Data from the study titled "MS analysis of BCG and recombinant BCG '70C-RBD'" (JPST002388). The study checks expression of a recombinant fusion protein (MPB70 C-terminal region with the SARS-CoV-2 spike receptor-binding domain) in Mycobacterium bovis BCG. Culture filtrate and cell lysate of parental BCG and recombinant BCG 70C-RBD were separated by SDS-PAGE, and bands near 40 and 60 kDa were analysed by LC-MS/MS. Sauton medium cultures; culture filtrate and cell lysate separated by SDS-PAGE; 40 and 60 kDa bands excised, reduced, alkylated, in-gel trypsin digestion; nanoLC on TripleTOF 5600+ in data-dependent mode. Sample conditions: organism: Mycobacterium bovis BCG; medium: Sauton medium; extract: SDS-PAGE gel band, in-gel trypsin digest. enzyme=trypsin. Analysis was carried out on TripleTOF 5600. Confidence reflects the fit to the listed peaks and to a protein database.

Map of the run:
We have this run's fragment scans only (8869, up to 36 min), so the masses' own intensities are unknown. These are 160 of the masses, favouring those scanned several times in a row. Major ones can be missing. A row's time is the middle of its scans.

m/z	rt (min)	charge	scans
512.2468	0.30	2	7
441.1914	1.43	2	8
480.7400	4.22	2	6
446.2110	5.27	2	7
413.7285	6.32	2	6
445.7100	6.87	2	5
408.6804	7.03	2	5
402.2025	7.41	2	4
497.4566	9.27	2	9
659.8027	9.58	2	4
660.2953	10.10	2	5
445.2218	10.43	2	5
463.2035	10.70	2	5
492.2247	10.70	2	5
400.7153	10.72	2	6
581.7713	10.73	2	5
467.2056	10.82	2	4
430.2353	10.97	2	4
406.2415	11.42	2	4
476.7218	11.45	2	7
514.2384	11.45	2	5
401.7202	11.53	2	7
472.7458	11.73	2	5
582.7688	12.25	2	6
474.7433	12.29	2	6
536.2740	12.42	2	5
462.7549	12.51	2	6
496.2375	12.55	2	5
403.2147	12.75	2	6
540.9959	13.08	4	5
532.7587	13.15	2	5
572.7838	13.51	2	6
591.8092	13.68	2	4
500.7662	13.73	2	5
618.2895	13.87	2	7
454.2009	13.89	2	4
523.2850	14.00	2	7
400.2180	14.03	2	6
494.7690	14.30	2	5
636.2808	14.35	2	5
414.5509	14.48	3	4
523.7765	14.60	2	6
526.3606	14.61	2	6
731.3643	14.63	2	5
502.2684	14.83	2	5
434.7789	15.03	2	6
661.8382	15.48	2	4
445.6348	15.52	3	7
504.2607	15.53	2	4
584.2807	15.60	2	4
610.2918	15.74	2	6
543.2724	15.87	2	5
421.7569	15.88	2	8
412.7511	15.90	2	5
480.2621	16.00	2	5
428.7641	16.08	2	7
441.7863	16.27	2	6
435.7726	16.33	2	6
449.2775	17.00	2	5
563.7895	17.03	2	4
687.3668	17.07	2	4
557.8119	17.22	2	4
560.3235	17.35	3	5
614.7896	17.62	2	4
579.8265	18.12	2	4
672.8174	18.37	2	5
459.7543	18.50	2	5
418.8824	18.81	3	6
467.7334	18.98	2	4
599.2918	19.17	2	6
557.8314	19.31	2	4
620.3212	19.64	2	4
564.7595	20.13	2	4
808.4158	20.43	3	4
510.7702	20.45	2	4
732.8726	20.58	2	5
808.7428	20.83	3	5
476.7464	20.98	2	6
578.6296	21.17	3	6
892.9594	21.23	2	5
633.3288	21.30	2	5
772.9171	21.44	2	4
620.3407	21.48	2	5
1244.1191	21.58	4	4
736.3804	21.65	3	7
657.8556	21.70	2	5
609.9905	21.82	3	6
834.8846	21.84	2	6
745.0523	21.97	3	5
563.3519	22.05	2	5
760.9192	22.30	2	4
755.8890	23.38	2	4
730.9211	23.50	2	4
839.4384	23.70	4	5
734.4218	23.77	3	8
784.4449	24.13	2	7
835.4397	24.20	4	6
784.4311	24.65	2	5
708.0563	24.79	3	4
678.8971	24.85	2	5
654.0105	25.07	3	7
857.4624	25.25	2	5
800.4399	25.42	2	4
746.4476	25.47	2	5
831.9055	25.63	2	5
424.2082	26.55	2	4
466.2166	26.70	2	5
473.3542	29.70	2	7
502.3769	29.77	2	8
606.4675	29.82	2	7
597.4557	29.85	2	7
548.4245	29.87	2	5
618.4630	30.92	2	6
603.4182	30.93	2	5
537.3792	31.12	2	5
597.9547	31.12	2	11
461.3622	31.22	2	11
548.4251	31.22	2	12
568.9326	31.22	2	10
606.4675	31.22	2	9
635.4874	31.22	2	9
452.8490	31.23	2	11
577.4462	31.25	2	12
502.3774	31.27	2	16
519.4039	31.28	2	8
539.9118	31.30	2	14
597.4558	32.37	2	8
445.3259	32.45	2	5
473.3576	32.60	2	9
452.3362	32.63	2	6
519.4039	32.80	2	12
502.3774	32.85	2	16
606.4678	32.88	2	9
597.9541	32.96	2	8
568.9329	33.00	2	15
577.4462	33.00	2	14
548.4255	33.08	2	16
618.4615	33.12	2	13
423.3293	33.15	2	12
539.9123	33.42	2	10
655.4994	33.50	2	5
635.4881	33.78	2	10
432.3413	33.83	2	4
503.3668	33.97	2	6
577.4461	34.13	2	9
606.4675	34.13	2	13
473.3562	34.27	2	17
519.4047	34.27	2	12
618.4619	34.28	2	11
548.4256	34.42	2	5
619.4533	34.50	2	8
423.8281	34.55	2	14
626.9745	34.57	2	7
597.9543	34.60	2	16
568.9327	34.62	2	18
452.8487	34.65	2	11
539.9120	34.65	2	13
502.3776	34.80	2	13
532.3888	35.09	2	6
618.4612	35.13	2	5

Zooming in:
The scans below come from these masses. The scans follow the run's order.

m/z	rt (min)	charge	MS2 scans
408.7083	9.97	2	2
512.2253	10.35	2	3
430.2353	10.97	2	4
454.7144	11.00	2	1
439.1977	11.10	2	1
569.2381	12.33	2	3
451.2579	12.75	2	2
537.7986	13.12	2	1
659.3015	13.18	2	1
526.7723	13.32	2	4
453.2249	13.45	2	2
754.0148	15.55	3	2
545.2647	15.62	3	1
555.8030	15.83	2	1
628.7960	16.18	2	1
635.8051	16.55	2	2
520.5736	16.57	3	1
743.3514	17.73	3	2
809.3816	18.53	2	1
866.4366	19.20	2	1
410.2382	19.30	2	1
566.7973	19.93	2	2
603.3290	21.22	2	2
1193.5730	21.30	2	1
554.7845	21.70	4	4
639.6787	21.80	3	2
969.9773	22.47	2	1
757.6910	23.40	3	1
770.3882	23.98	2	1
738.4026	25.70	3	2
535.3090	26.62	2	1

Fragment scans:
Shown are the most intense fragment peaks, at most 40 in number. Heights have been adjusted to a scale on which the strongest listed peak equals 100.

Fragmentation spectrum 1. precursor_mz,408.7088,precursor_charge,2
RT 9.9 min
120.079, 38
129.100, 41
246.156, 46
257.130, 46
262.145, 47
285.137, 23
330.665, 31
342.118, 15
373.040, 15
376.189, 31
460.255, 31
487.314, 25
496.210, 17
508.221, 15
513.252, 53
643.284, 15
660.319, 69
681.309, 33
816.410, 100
Fragment matches: 376.189 [y3 +NSR], 513.252 [y4 +H], 257.130 [y4^2], 660.319 [y5 +F], 330.665 [y5^2], 643.284 [y5-NH3], 129.100 [a2], 816.410 [precursor], 285.137 [internal FH], 120.079 [immonium F]
Likeliest peptide: GVFHNSR (highly likely)

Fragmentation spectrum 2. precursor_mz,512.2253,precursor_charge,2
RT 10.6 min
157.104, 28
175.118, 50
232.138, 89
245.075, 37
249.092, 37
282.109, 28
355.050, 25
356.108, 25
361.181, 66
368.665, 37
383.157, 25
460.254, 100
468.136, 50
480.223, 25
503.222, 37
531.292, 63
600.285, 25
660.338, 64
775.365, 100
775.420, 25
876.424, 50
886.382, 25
Fragment matches: 175.118 [y1 +R], 232.138 [y2 +G], 361.181 [y3 +E], 460.254 [y4 +V], 531.292 [y5 +A], 660.338 [y6 +E], 775.365 [y7 +D], 876.424 [y8 +T], 249.092 [b2 +M(ox)T], 503.222 [precursor-H2O^2]
Likeliest peptide: M(ox)TDEAVEGR (almost certain)

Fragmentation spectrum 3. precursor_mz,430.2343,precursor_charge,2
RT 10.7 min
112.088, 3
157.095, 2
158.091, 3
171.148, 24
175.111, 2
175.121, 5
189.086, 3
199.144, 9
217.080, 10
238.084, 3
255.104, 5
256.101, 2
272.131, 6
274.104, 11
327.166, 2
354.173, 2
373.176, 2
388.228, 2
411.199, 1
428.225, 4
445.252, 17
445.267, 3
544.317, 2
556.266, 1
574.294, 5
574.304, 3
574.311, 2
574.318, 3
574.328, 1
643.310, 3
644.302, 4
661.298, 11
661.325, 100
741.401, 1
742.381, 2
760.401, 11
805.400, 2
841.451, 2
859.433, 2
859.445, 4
Fragment matches: 175.121 [y1 +R], 388.228 [y3 +VN], 445.252 [y4 +G], 574.294 [y5 +E], 661.325 [y6 +S], 760.401 [y7 +V], 199.144 [b2 +VV], 158.091 [y1-NH3], 428.225 [y4-NH3], 643.310 [y6-H2O], 644.302 [y6-NH3], 742.381 [y7-H2O], 171.148 [a2], 189.086 [internal SE-CO], 217.080 [internal SE], 274.104 [internal SEG], 112.088 [immonium R-NH3]
Likeliest peptide: VVSEGVNR (almost certain)

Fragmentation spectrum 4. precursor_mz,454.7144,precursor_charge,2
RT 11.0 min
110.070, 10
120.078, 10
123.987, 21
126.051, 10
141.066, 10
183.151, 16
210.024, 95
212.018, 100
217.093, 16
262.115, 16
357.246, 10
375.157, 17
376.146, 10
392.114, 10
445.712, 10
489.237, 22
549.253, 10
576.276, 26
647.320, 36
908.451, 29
Fragment matches: 489.237 [y4], 576.276 [y5 +S], 647.320 [y6 +A], 262.115 [b2 +FN], 445.712 [precursor-H2O^2], 120.078 [immonium F]
Likeliest peptide: FNASEQGR (more likely than not)

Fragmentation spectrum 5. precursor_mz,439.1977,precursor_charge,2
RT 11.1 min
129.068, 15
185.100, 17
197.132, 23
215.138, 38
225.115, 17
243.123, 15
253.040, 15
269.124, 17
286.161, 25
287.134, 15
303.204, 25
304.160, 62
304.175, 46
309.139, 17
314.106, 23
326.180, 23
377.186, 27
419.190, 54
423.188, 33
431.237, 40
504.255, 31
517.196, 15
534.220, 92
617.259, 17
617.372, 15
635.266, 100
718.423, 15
Fragment matches: 304.160 [y2 +ER], 419.190 [y3 +D], 534.220 [y4 +D], 635.266 [y5 +T], 287.134 [y2-NH3], 517.196 [y4-NH3], 617.259 [y5-H2O], 215.138 [a2]
Likeliest peptide: ELTDDER (almost certain)

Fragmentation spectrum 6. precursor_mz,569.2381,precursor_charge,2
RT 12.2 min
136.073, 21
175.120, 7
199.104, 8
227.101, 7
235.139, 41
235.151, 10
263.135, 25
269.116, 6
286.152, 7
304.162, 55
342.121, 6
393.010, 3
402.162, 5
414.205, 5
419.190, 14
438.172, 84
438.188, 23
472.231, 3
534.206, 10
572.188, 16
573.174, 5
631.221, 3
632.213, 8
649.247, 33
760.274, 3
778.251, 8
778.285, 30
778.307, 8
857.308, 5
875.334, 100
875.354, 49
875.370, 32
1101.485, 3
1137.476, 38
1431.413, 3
Fragment matches: 175.120 [y1 +R], 304.162 [y2 +E], 419.190 [y3 +D], 534.206 [y4 +D], 649.247 [y5 +D], 778.285 [y6 +E], 875.334 [y7 +P], 438.172 [y7^2], 263.135 [b2 +YV], 286.152 [y2-H2O], 402.162 [y3-NH3], 631.221 [y5-H2O], 632.213 [y5-NH3], 760.274 [y6-H2O], 235.139 [a2], 1137.476 [precursor], 227.101 [internal PE]
Likeliest peptide: YVPEDDDER (almost certain)

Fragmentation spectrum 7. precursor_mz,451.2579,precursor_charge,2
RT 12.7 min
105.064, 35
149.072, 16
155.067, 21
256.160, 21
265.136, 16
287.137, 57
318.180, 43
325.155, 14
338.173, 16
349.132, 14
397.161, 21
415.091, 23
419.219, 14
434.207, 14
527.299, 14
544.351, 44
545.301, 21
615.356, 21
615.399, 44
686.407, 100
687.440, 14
Fragment matches: 318.180 [y3 +GNK], 544.351 [y5 +II], 686.407 [y7 +AA], 287.137 [b3 +SQA]
Likeliest peptide: SQAAIIGNK (highly likely)

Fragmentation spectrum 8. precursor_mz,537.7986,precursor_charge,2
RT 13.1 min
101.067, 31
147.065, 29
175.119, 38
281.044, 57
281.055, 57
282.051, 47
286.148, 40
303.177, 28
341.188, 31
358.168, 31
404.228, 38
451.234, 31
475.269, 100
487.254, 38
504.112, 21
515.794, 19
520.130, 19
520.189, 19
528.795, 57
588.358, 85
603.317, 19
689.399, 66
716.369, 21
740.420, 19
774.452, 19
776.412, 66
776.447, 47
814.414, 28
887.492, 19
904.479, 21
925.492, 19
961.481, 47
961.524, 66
Fragment matches: 175.119 [y1 +R], 303.177 [y2 +Q], 404.228 [y3 +T], 475.269 [y4 +A], 588.358 [y5 +L], 689.399 [y6 +T], 776.412 [y7 +S], 904.479 [y8 +Q], 961.524 [y9 +G], 487.254 [b5], 286.148 [y2-NH3], 528.795 [precursor-H2O^2]
Likeliest peptide: IGQSTLATQR (almost certain)

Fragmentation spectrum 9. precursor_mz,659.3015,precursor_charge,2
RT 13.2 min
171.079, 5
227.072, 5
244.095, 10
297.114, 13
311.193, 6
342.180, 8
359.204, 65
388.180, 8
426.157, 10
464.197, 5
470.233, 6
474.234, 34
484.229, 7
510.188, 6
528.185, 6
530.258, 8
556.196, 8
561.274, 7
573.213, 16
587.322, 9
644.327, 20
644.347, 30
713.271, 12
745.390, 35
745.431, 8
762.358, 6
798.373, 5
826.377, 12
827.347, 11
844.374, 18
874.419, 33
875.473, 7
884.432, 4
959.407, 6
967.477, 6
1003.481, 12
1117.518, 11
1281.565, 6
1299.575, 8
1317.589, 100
Fragment matches: 359.204 [y3 +PSR], 474.234 [y4 +D], 587.322 [y5 +I], 644.327 [y6 +G], 745.390 [y7 +T], 874.419 [y8 +E], 1003.481 [y9 +E], 1117.518 [y10 +N], 573.213 [b5], 844.374 [b8 +TGI], 959.407 [b9 +D], 342.180 [y3-NH3], 297.114 [b3-H2O], 426.157 [b4-H2O], 556.196 [b5-NH3], 713.271 [b7-H2O], 826.377 [b8-H2O], 827.347 [b8-NH3], 244.095 [internal NE]
Likeliest peptide: EANEETGIDPSR (almost certain)

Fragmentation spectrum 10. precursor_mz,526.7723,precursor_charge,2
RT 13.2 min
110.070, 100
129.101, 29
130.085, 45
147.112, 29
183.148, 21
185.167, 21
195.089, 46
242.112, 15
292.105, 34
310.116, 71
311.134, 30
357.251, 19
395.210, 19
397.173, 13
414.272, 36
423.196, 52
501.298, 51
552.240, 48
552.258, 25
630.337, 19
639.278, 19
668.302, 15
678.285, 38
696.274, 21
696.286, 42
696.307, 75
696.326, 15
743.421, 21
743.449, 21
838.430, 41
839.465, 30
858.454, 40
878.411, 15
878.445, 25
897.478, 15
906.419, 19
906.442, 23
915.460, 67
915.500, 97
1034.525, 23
Fragment matches: 147.112 [y1 +K], 357.251 [y3 +PL], 414.272 [y4 +G], 501.298 [y5 +S], 630.337 [y6 +E], 743.421 [y7 +L], 858.454 [y8 +D], 915.460 [y9 +G], 195.089 [b2 +HG], 310.116 [b3 +D], 423.196 [b4 +L], 552.240 [b5 +E], 639.278 [b6 +S], 696.286 [b7 +G], 397.173 [b8^2 +P], 906.442 [b9 +L], 129.101 [y1-H2O], 130.085 [y1-NH3], 897.478 [y9-H2O], 292.105 [b3-H2O], 311.134 [b6-H2O^2], 678.285 [b7-H2O], 242.112 [internal SGP], 110.070 [immonium H]
Likeliest peptide: HGDLESGPLK (almost certain)

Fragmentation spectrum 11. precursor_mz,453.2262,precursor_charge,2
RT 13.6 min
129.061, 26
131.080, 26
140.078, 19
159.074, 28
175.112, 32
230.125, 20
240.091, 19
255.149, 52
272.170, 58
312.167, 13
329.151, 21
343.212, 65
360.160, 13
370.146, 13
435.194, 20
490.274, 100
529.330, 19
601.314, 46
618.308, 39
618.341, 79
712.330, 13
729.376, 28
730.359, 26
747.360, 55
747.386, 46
Fragment matches: 272.170 [y2 +PR], 343.212 [y3 +A], 490.274 [y4 +F], 618.341 [y5 +Q], 747.386 [y6 +E], 159.074 [b2 +SA], 255.149 [y2-NH3], 601.314 [y5-NH3], 729.376 [y6-H2O], 730.359 [y6-NH3], 131.080 [a2]
Likeliest peptide: SAEQFAPR (almost certain)

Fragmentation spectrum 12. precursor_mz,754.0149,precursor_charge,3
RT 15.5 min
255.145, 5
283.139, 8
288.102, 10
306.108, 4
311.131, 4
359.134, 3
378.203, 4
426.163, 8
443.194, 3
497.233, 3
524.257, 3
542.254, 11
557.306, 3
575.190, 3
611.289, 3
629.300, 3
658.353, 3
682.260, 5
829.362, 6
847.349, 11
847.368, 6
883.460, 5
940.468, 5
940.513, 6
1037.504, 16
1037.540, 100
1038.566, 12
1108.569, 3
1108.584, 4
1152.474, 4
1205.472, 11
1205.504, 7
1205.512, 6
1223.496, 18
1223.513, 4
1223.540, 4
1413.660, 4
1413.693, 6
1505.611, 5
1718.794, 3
Fragment matches: 557.306 [y5], 658.353 [y6 +T], 378.203 [y7^2 +P], 883.460 [y9 +GA], 940.468 [y10 +G], 1037.540 [y11 +P], 1108.569 [y12 +A], 1413.693 [y15 +GM(ox)T], 1718.794 [y17 +SW(diox)], 443.194 [b4], 542.254 [b5 +V], 629.300 [b6 +S], 847.349 [b7 +W(diox)], 1152.474 [b10 +GM(ox)T], 1223.496 [b11 +A], 1505.611 [b15], 311.131 [b3-NH3], 426.163 [b4-NH3], 611.289 [b6-H2O], 829.362 [b7-H2O], 1205.504 [b11-H2O], 283.139 [internal APGG], 306.108 [internal SW(diox)]
Likeliest peptide: QAQDVSW(diox)GM(ox)TAPGGAPTPVADR (highly likely)

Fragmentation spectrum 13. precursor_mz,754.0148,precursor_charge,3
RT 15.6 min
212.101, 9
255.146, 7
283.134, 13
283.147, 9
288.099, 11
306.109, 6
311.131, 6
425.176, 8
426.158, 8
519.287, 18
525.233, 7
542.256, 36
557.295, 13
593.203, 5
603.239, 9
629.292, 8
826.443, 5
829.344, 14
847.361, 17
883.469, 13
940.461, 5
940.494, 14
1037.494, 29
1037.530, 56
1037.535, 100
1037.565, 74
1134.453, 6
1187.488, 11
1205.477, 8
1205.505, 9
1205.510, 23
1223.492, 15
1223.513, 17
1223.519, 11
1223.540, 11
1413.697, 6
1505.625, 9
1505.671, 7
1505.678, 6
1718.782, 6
Fragment matches: 557.295 [y5], 826.443 [y8 +APT], 883.469 [y9 +G], 940.494 [y10 +G], 1037.535 [y11 +P], 1413.697 [y15], 1718.782 [y17 +SW(diox)], 542.256 [b5], 629.292 [b6 +S], 847.361 [b7 +W(diox)], 1223.492 [b11], 1505.625 [b15], 311.131 [b3-NH3], 425.176 [b4-H2O], 426.158 [b4-NH3], 525.233 [b5-NH3], 829.344 [b7-H2O], 1134.453 [b10-H2O], 1205.477 [b11-H2O], 288.099 [internal SW(diox)-H2O], 306.109 [internal SW(diox)]
Likeliest peptide: QAQDVSW(diox)GM(ox)TAPGGAPTPVADR (about even)

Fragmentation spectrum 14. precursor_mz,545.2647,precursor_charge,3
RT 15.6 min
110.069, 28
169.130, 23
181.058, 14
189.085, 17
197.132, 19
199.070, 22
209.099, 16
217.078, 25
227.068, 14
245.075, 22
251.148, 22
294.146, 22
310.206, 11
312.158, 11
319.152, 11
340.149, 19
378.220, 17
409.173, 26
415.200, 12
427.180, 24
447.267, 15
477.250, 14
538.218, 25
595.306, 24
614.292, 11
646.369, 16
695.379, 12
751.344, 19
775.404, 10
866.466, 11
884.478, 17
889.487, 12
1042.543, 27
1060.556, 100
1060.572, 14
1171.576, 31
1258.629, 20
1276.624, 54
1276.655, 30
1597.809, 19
Fragment matches: 415.200 [y4], 614.292 [y6 +AQ], 751.344 [y7 +H], 1060.556 [y10 +PVL], 595.306 [y11^2 +E], 1276.624 [y12 +S], 245.075 [b2 +ED], 1042.543 [y10-H2O], 1171.576 [y11-H2O], 1258.629 [y12-H2O], 227.068 [b2-H2O], 340.149 [b3-H2O], 427.180 [b4-H2O], 217.078 [a2], 646.369 [internal PVLHAQ], 110.069 [immonium H]
Likeliest peptide: EDLSEPVLHAQHTSA (almost certain)

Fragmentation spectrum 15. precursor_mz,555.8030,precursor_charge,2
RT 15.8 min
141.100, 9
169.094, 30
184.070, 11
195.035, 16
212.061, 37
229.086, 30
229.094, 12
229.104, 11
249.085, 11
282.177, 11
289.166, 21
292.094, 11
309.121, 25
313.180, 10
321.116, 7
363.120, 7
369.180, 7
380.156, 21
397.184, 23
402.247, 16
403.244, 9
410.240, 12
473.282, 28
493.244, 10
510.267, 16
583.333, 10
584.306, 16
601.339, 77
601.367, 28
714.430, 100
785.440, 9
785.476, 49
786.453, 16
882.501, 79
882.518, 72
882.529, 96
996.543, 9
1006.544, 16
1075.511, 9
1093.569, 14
Fragment matches: 289.166 [y2 +NR], 402.247 [y3 +L], 473.282 [y4 +A], 601.339 [y5 +Q], 714.430 [y6 +I], 785.476 [y7 +A], 882.518 [y8 +P], 996.543 [y9 +N], 229.094 [b2 +NN], 397.184 [b4 +PA], 510.267 [b5 +I], 584.306 [y5-NH3], 309.121 [b3-NH3], 380.156 [b4-NH3], 493.244 [b5-NH3], 410.240 [internal PAIQ]
Likeliest peptide: NNPAIQALNR (almost certain)

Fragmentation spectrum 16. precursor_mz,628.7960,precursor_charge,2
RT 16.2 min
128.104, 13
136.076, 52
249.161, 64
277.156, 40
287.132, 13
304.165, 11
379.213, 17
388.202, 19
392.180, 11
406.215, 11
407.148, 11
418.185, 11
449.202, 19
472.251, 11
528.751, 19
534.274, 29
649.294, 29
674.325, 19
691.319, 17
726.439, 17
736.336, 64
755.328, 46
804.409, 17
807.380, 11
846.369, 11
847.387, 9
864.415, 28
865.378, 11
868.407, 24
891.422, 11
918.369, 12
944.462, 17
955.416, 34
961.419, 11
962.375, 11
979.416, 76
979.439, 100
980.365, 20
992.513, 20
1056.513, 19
Fragment matches: -
Likeliest peptide: unidentified

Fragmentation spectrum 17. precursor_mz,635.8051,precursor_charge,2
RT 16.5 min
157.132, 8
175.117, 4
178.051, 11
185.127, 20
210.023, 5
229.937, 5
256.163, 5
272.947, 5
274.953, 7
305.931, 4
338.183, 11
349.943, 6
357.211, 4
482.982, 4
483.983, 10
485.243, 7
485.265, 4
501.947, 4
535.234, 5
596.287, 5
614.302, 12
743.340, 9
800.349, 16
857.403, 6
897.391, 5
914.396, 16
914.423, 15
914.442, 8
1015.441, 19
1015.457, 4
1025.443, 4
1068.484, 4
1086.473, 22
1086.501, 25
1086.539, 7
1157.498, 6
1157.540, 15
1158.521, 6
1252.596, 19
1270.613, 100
Fragment matches: 175.117 [y1 +R], 338.183 [y2 +Y], 485.243 [y3 +F], 614.302 [y4 +E], 743.340 [y5 +E], 800.349 [y6 +G], 914.396 [y7 +N], 1015.441 [y8 +T], 1086.473 [y9 +A], 1157.540 [y10 +A], 185.127 [b2 +IA], 256.163 [b3 +A], 357.211 [b4 +T], 596.287 [y4-H2O], 1068.484 [y9-H2O], 535.234 [y9-NH3^2], 157.132 [a2]
Likeliest peptide: IAATNGEEFYR (almost certain)

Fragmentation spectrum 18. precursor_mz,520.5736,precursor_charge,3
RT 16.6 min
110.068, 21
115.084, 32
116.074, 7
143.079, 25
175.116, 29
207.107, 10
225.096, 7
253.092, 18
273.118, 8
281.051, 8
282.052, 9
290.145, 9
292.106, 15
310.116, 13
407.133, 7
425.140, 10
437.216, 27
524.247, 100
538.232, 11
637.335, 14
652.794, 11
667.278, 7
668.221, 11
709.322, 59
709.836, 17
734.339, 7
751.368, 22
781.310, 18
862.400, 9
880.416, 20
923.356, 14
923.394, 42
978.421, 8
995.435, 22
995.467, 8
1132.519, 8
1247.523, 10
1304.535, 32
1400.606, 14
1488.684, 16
Fragment matches: 175.116 [y1 +R], 290.145 [y2 +D], 437.216 [y3 +F], 524.247 [y4 +S], 637.335 [y5 +I], 751.368 [y6 +N], 880.416 [y7 +E], 995.435 [y8 +D], 1132.519 [y9 +H], 1247.523 [y10 +D], 1304.535 [y11 +G], 709.322 [y12^2 +L], 1488.684 [y13 +A], 143.079 [b2 +AA], 923.394 [b9], 273.118 [y2-NH3], 734.339 [y6-NH3], 862.400 [y7-H2O], 978.421 [y8-NH3], 1400.606 [y12-NH3], 115.084 [a2], 225.096 [internal DH-CO], 253.092 [internal DH], 310.116 [internal GDH], 425.140 [internal GDHD]
Likeliest peptide: AALGDHDENISFDR (almost certain)

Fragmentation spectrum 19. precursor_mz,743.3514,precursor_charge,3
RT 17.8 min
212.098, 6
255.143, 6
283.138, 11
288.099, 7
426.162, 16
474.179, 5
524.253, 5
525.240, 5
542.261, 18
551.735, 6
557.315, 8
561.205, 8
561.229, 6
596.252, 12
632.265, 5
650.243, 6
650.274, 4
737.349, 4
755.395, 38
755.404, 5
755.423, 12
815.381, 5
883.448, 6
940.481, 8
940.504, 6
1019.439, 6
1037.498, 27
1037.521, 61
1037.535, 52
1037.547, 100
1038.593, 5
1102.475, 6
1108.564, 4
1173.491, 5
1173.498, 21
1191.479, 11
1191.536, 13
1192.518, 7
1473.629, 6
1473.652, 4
Compared with scan 12, this peptide measures about 31.99 Da lighter. Recurring here: that scan's b5, y5, y9, y10, y11 and y12. Shifted by that mass: that scan's b15 to 1473.652.
Fragment matches: 557.315 [y5], 755.404 [y7 +PT], 883.448 [y9 +GA], 940.481 [y10 +G], 1037.535 [y11 +P], 1108.564 [y12 +A], 542.261 [b5], 815.381 [b7 +SW], 1019.439 [b9 +GM(ox)], 1473.652 [b15], 426.162 [b4-NH3], 524.253 [b5-H2O], 525.240 [b5-NH3], 1102.475 [b10-H2O], 1173.498 [b11-H2O], 737.349 [precursor-H2O^3]
Likeliest peptide: QAQDVSWGM(ox)TAPGGAPTPVADR (highly likely)

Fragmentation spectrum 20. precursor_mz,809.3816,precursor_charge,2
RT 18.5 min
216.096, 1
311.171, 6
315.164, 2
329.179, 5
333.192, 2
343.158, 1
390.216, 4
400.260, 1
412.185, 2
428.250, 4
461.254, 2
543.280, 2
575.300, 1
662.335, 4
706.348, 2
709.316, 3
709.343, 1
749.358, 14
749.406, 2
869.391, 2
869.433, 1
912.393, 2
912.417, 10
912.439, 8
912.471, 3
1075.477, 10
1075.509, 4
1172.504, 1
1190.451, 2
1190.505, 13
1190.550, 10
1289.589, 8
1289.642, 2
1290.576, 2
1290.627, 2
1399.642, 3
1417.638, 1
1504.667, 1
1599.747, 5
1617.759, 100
Fragment matches: 333.192 [y2 +WK], 390.216 [y3 +G], 461.254 [y4 +A], 575.300 [y5 +N], 662.335 [y6 +S], 749.358 [y7 +S], 912.417 [y8 +Y], 1075.477 [y9 +Y], 1190.505 [y10 +D], 1289.589 [y11 +V], 1417.638 [y12 +Q], 709.316 [y12^2], 1504.667 [y13 +S], 329.179 [b3 +ISQ], 428.250 [b4 +V], 543.280 [b5 +D], 706.348 [b6 +Y], 869.391 [b7 +Y], 1172.504 [y10-H2O], 1399.642 [y12-H2O], 311.171 [b3-H2O], 1617.759 [precursor], 315.164 [internal SQV], 343.158 [internal QVD]
Likeliest peptide: ISQVDYYSSNAGWK (almost certain)

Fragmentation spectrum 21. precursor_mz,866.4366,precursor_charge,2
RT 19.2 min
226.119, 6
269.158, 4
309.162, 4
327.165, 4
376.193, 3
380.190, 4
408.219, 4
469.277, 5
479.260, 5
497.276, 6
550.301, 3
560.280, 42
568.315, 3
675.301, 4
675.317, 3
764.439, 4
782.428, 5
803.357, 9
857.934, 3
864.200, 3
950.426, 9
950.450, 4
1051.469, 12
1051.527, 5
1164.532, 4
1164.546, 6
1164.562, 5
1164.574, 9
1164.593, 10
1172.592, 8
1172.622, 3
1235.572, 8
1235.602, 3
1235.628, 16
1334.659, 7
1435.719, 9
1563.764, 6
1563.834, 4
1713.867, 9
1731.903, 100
Fragment matches: 376.193 [y4], 560.280 [y6 +PS], 675.301 [y7 +D], 803.357 [y8 +Q], 950.426 [y9 +F], 1051.469 [y10 +T], 1164.562 [y11 +L], 1235.602 [y12 +A], 1334.659 [y13 +V], 1435.719 [y14 +T], 1563.764 [y16 +GA], 226.119 [b3 +APG], 497.276 [b6 +ATV], 568.315 [b7 +A], 782.428 [b9 +LT], 1172.592 [b12 +FQD], 380.190 [b5-H2O], 479.260 [b6-H2O], 550.301 [b7-H2O], 764.439 [b9-H2O], 469.277 [a6], 857.934 [precursor-NH3^2], 327.165 [internal PGAT]
Likeliest peptide: APGATVALTFQDPSGGSR (almost certain)

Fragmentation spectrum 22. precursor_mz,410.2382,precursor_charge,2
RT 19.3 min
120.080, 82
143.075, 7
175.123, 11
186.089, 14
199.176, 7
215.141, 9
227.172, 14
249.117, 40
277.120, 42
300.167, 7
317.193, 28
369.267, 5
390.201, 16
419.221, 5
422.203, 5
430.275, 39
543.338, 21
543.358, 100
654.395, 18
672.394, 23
Fragment matches: 317.193 [y3 +AAR], 430.275 [y4 +L], 543.358 [y5 +L], 672.394 [y6 +E], 277.120 [b2 +FE], 390.201 [b3 +L], 300.167 [y3-NH3], 654.395 [y6-H2O], 120.080 [immonium F]
Likeliest peptide: FELLAAR (almost certain)

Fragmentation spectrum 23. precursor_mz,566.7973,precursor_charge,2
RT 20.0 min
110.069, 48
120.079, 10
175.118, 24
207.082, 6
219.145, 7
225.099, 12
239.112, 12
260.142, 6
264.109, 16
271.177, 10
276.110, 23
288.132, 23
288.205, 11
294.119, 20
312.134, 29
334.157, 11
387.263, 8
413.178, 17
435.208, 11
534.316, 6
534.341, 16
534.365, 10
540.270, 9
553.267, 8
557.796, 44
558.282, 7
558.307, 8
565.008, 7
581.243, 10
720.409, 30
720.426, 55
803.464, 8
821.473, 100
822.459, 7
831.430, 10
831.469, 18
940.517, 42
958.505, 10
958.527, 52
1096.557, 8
Fragment matches: 175.118 [y1 +R], 288.205 [y2 +L], 534.341 [y4 +FV], 720.426 [y5 +W], 821.473 [y6 +T], 958.527 [y7 +H], 312.134 [b3 +SSH], 413.178 [b4 +T], 271.177 [y2-NH3], 803.464 [y6-H2O], 940.517 [y7-H2O], 294.119 [b3-H2O], 581.243 [b5-H2O], 557.796 [precursor-H2O^2], 558.282 [precursor-NH3^2], 225.099 [internal SH], 334.157 [internal WF], 110.069 [immonium H], 120.079 [immonium F]
Likeliest peptide: SSHTWFVLR (almost certain)

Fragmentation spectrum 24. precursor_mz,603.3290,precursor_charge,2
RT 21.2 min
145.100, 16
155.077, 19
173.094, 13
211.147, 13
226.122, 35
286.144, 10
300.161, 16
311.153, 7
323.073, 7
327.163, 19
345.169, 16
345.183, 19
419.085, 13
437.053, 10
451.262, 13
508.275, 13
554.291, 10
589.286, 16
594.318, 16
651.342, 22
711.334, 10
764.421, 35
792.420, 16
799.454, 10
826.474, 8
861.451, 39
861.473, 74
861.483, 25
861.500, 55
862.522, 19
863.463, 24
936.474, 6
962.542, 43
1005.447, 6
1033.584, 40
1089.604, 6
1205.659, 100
Fragment matches: 451.262 [y3 +YLR], 651.342 [y5 +AE], 764.421 [y6 +L], 861.483 [y7 +P], 962.542 [y8 +T], 1033.584 [y9 +A], 173.094 [b2 +AT], 345.183 [b4 +AT], 508.275 [y9-H2O^2], 226.122 [b3-H2O], 327.163 [b4-H2O], 145.100 [a2], 594.318 [precursor-H2O^2], 1205.659 [precursor]
Likeliest peptide: ATATPLAEYLR (almost certain)

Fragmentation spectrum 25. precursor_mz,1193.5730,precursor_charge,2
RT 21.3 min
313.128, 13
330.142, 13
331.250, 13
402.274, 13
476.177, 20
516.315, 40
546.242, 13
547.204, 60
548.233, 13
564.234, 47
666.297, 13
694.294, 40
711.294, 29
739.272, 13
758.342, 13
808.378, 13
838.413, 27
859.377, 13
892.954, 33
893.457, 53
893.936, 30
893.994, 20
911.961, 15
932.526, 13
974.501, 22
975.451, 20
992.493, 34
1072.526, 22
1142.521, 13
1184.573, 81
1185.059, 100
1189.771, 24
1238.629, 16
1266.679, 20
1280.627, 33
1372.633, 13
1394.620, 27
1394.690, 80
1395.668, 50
Fragment matches: 402.274 [y4], 516.315 [y5 +N], 932.526 [y9], 1280.627 [y12 +C(cam)TS], 1394.690 [y13 +N], 838.413 [y16^2 +PAI], 911.961 [y17^2 +F], 1072.526 [y20^2 +SYA], 330.142 [b3 +QNS], 808.378 [b7], 992.493 [b9 +AI], 476.177 [b4-NH3], 546.242 [b5-H2O], 694.294 [b6-NH3], 975.451 [b9-NH3], 1184.573 [precursor-H2O^2], 1185.059 [precursor-NH3^2]
Likeliest peptide: QNSYAFPAINC(cam)TSSETVNAAIK (highly likely)

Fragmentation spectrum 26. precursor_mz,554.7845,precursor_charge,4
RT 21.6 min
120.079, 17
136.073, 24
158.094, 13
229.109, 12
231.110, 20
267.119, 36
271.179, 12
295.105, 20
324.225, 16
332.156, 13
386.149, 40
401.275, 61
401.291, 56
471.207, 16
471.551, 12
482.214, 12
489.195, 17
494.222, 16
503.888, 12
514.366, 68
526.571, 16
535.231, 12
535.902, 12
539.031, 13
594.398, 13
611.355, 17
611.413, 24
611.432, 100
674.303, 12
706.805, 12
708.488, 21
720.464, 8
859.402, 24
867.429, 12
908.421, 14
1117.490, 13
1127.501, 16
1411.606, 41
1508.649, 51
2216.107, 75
Fragment matches: 401.291 [y3 +LLR], 514.366 [y4 +L], 611.432 [y5 +P], 708.488 [y6 +P], 295.105 [b2 +M(ox)F], 1411.606 [b11], 471.207 [b11^3], 1508.649 [b12 +P], 535.902 [b13^3 +P], 908.421 [b15^2 +PL], 158.094 [y1-NH3], 271.179 [y2-NH3], 594.398 [y5-NH3], 489.195 [b4-CH4SO], 267.119 [a2], 120.079 [immonium F], 136.073 [immonium Y]
Likeliest peptide: M(ox)FEEFKEPHYGPPPLLLR (highly likely)

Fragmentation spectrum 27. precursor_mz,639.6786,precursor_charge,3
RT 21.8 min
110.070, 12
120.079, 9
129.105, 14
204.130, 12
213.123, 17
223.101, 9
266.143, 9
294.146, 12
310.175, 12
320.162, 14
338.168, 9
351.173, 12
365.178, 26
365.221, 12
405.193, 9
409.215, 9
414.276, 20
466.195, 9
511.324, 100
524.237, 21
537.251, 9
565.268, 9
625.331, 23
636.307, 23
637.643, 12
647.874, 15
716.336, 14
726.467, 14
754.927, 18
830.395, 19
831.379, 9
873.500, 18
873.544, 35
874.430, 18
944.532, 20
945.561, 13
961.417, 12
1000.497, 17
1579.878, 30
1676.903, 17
Fragment matches: -
Likeliest peptide: no peptide assigned

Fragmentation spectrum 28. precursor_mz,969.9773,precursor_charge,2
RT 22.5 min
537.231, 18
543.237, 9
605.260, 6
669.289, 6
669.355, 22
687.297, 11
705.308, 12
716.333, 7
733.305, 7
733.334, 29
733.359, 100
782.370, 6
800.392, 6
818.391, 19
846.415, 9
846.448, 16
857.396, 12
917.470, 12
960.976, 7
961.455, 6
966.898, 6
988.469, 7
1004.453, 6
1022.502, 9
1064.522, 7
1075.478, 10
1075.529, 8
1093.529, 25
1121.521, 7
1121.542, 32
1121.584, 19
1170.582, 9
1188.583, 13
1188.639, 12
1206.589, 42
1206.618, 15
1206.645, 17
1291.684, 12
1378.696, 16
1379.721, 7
Fragment matches: 537.231 [y4], 733.359 [y6 +PV], 846.448 [y7 +I], 917.470 [y8 +A], 1121.584 [y10 +GF], 1291.684 [y12 +GL], 1378.696 [y13 +S], 705.308 [b8], 818.391 [b9 +L], 1093.529 [b12 +GFA], 1206.589 [b13 +I], 669.355 [y6-CH4SO], 716.333 [y6-NH3], 543.237 [b6-H2O], 687.297 [b8-H2O], 800.392 [b9-H2O], 857.396 [b10-H2O], 1004.453 [b11-H2O], 1188.583 [b13-H2O], 960.976 [precursor-H2O^2], 961.455 [precursor-NH3^2]
Likeliest peptide: SLSDSASGLGFAIPVNEM(ox)K (highly likely)

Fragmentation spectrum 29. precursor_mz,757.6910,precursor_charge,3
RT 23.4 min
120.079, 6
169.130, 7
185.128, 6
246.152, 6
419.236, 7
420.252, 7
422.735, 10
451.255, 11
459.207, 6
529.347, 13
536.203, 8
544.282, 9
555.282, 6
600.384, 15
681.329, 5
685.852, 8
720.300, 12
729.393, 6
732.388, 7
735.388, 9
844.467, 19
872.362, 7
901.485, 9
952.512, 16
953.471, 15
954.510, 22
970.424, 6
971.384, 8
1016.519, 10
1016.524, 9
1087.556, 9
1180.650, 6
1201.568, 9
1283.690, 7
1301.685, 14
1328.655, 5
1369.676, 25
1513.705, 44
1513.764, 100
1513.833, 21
Fragment matches: 246.152 [y2 +AR], 529.347 [y5 +GLL], 600.384 [y6 +A], 844.467 [y8 +PM(ox)], 422.735 [y8^2], 901.485 [y9 +G], 451.255 [y9^2], 1016.519 [y10 +D], 1087.556 [y11 +A], 544.282 [y11^2], 1301.685 [y13 +TI], 729.393 [y15^2 +GV], 536.203 [b5], 1283.690 [y13-H2O], 120.079 [immonium F]
Likeliest peptide: DSFGEDYGVTIADGPM(ox)AGLLAR (highly likely)

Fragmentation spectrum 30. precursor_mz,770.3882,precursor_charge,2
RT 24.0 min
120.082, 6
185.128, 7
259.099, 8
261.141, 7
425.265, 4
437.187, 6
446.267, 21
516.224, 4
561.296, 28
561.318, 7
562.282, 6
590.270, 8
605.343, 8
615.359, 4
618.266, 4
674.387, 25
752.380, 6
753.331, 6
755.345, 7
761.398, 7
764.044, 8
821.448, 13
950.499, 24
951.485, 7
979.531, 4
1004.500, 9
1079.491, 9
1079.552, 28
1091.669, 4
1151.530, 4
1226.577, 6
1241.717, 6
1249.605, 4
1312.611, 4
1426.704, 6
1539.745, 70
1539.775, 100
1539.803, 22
Fragment matches: -
Likeliest peptide: no reliable match

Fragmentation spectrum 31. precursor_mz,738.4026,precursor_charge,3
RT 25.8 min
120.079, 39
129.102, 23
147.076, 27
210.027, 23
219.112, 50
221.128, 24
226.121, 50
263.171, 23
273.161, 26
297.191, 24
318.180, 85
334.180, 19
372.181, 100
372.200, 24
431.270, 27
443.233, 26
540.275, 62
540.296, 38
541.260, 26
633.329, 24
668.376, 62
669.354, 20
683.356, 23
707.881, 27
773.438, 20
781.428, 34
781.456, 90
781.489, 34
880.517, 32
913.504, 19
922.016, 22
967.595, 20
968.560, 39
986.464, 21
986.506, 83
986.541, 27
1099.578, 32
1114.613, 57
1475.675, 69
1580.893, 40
Fragment matches: 147.076 [y1 +Q], 372.181 [y3 +PQ], 443.233 [y4 +A], 540.275 [y5 +P], 668.376 [y6 +K], 781.456 [y7 +L], 880.517 [y8 +V], 1114.613 [y10 +FS], 1580.893 [y15], 219.112 [b2 +FA], 318.180 [b3 +V], 431.270 [b4 +L], 633.329 [b6 +SD], 986.506 [b10], 1099.578 [b11 +I], 297.191 [internal KPA], 120.079 [immonium F]
Likeliest peptide: FAVLSDPQGAIFSVLKPAPQQ (almost certain)

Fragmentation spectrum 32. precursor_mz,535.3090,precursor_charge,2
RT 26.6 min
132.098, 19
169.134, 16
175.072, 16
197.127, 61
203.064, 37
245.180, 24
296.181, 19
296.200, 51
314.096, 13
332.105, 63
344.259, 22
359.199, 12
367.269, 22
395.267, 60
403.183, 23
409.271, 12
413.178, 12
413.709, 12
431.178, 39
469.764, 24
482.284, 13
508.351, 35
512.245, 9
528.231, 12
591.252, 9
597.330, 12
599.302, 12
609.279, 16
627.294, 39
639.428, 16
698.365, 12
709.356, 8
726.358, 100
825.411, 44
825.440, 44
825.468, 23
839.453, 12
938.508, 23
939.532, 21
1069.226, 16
Fragment matches: 132.098 [y1 +L], 245.180 [y2 +L], 344.259 [y3 +V], 639.428 [y6 +PVV], 203.064 [b2 +SD], 332.105 [b3 +E], 431.178 [b4 +V], 528.231 [b5 +P], 627.294 [b6 +V], 726.358 [b7 +V], 825.440 [b8 +V], 938.508 [b9 +L], 314.096 [b3-H2O], 609.279 [b6-H2O], 175.072 [a2], 599.302 [a6], 698.365 [a7], 169.134 [internal VP-CO], 197.127 [internal VP]
Likeliest peptide: SDEVPVVVLL (almost certain)

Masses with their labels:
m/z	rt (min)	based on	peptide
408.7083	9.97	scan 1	GVFHNSR
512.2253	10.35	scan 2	M(ox)TDEAVEGR
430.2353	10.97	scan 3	VVSEGVNR
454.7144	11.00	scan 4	FNASEQGR (uncertain)
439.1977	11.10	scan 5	ELTDDER
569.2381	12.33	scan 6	YVPEDDDER
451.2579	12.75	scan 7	SQAAIIGNK
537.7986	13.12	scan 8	IGQSTLATQR
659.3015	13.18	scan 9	EANEETGIDPSR
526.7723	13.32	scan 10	HGDLESGPLK
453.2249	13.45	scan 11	SAEQFAPR
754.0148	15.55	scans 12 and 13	QAQDVSW(diox)GM(ox)TAPGGAPTPVADR
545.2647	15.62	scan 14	EDLSEPVLHAQHTSA
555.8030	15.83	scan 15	NNPAIQALNR
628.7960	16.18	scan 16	no label
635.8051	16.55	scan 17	IAATNGEEFYR
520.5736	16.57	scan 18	AALGDHDENISFDR
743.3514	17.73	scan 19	QAQDVSWGM(ox)TAPGGAPTPVADR
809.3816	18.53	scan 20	ISQVDYYSSNAGWK
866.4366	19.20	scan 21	APGATVALTFQDPSGGSR
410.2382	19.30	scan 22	FELLAAR
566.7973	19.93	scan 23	SSHTWFVLR
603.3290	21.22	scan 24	ATATPLAEYLR
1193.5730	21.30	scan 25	QNSYAFPAINC(cam)TSSETVNAAIK
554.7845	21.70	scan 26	M(ox)FEEFKEPHYGPPPLLLR
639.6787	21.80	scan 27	no label
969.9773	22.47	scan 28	SLSDSASGLGFAIPVNEM(ox)K
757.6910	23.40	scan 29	DSFGEDYGVTIADGPM(ox)AGLLAR
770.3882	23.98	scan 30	no label
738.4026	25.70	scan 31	FAVLSDPQGAIFSVLKPAPQQ
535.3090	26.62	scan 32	SDEVPVVVLL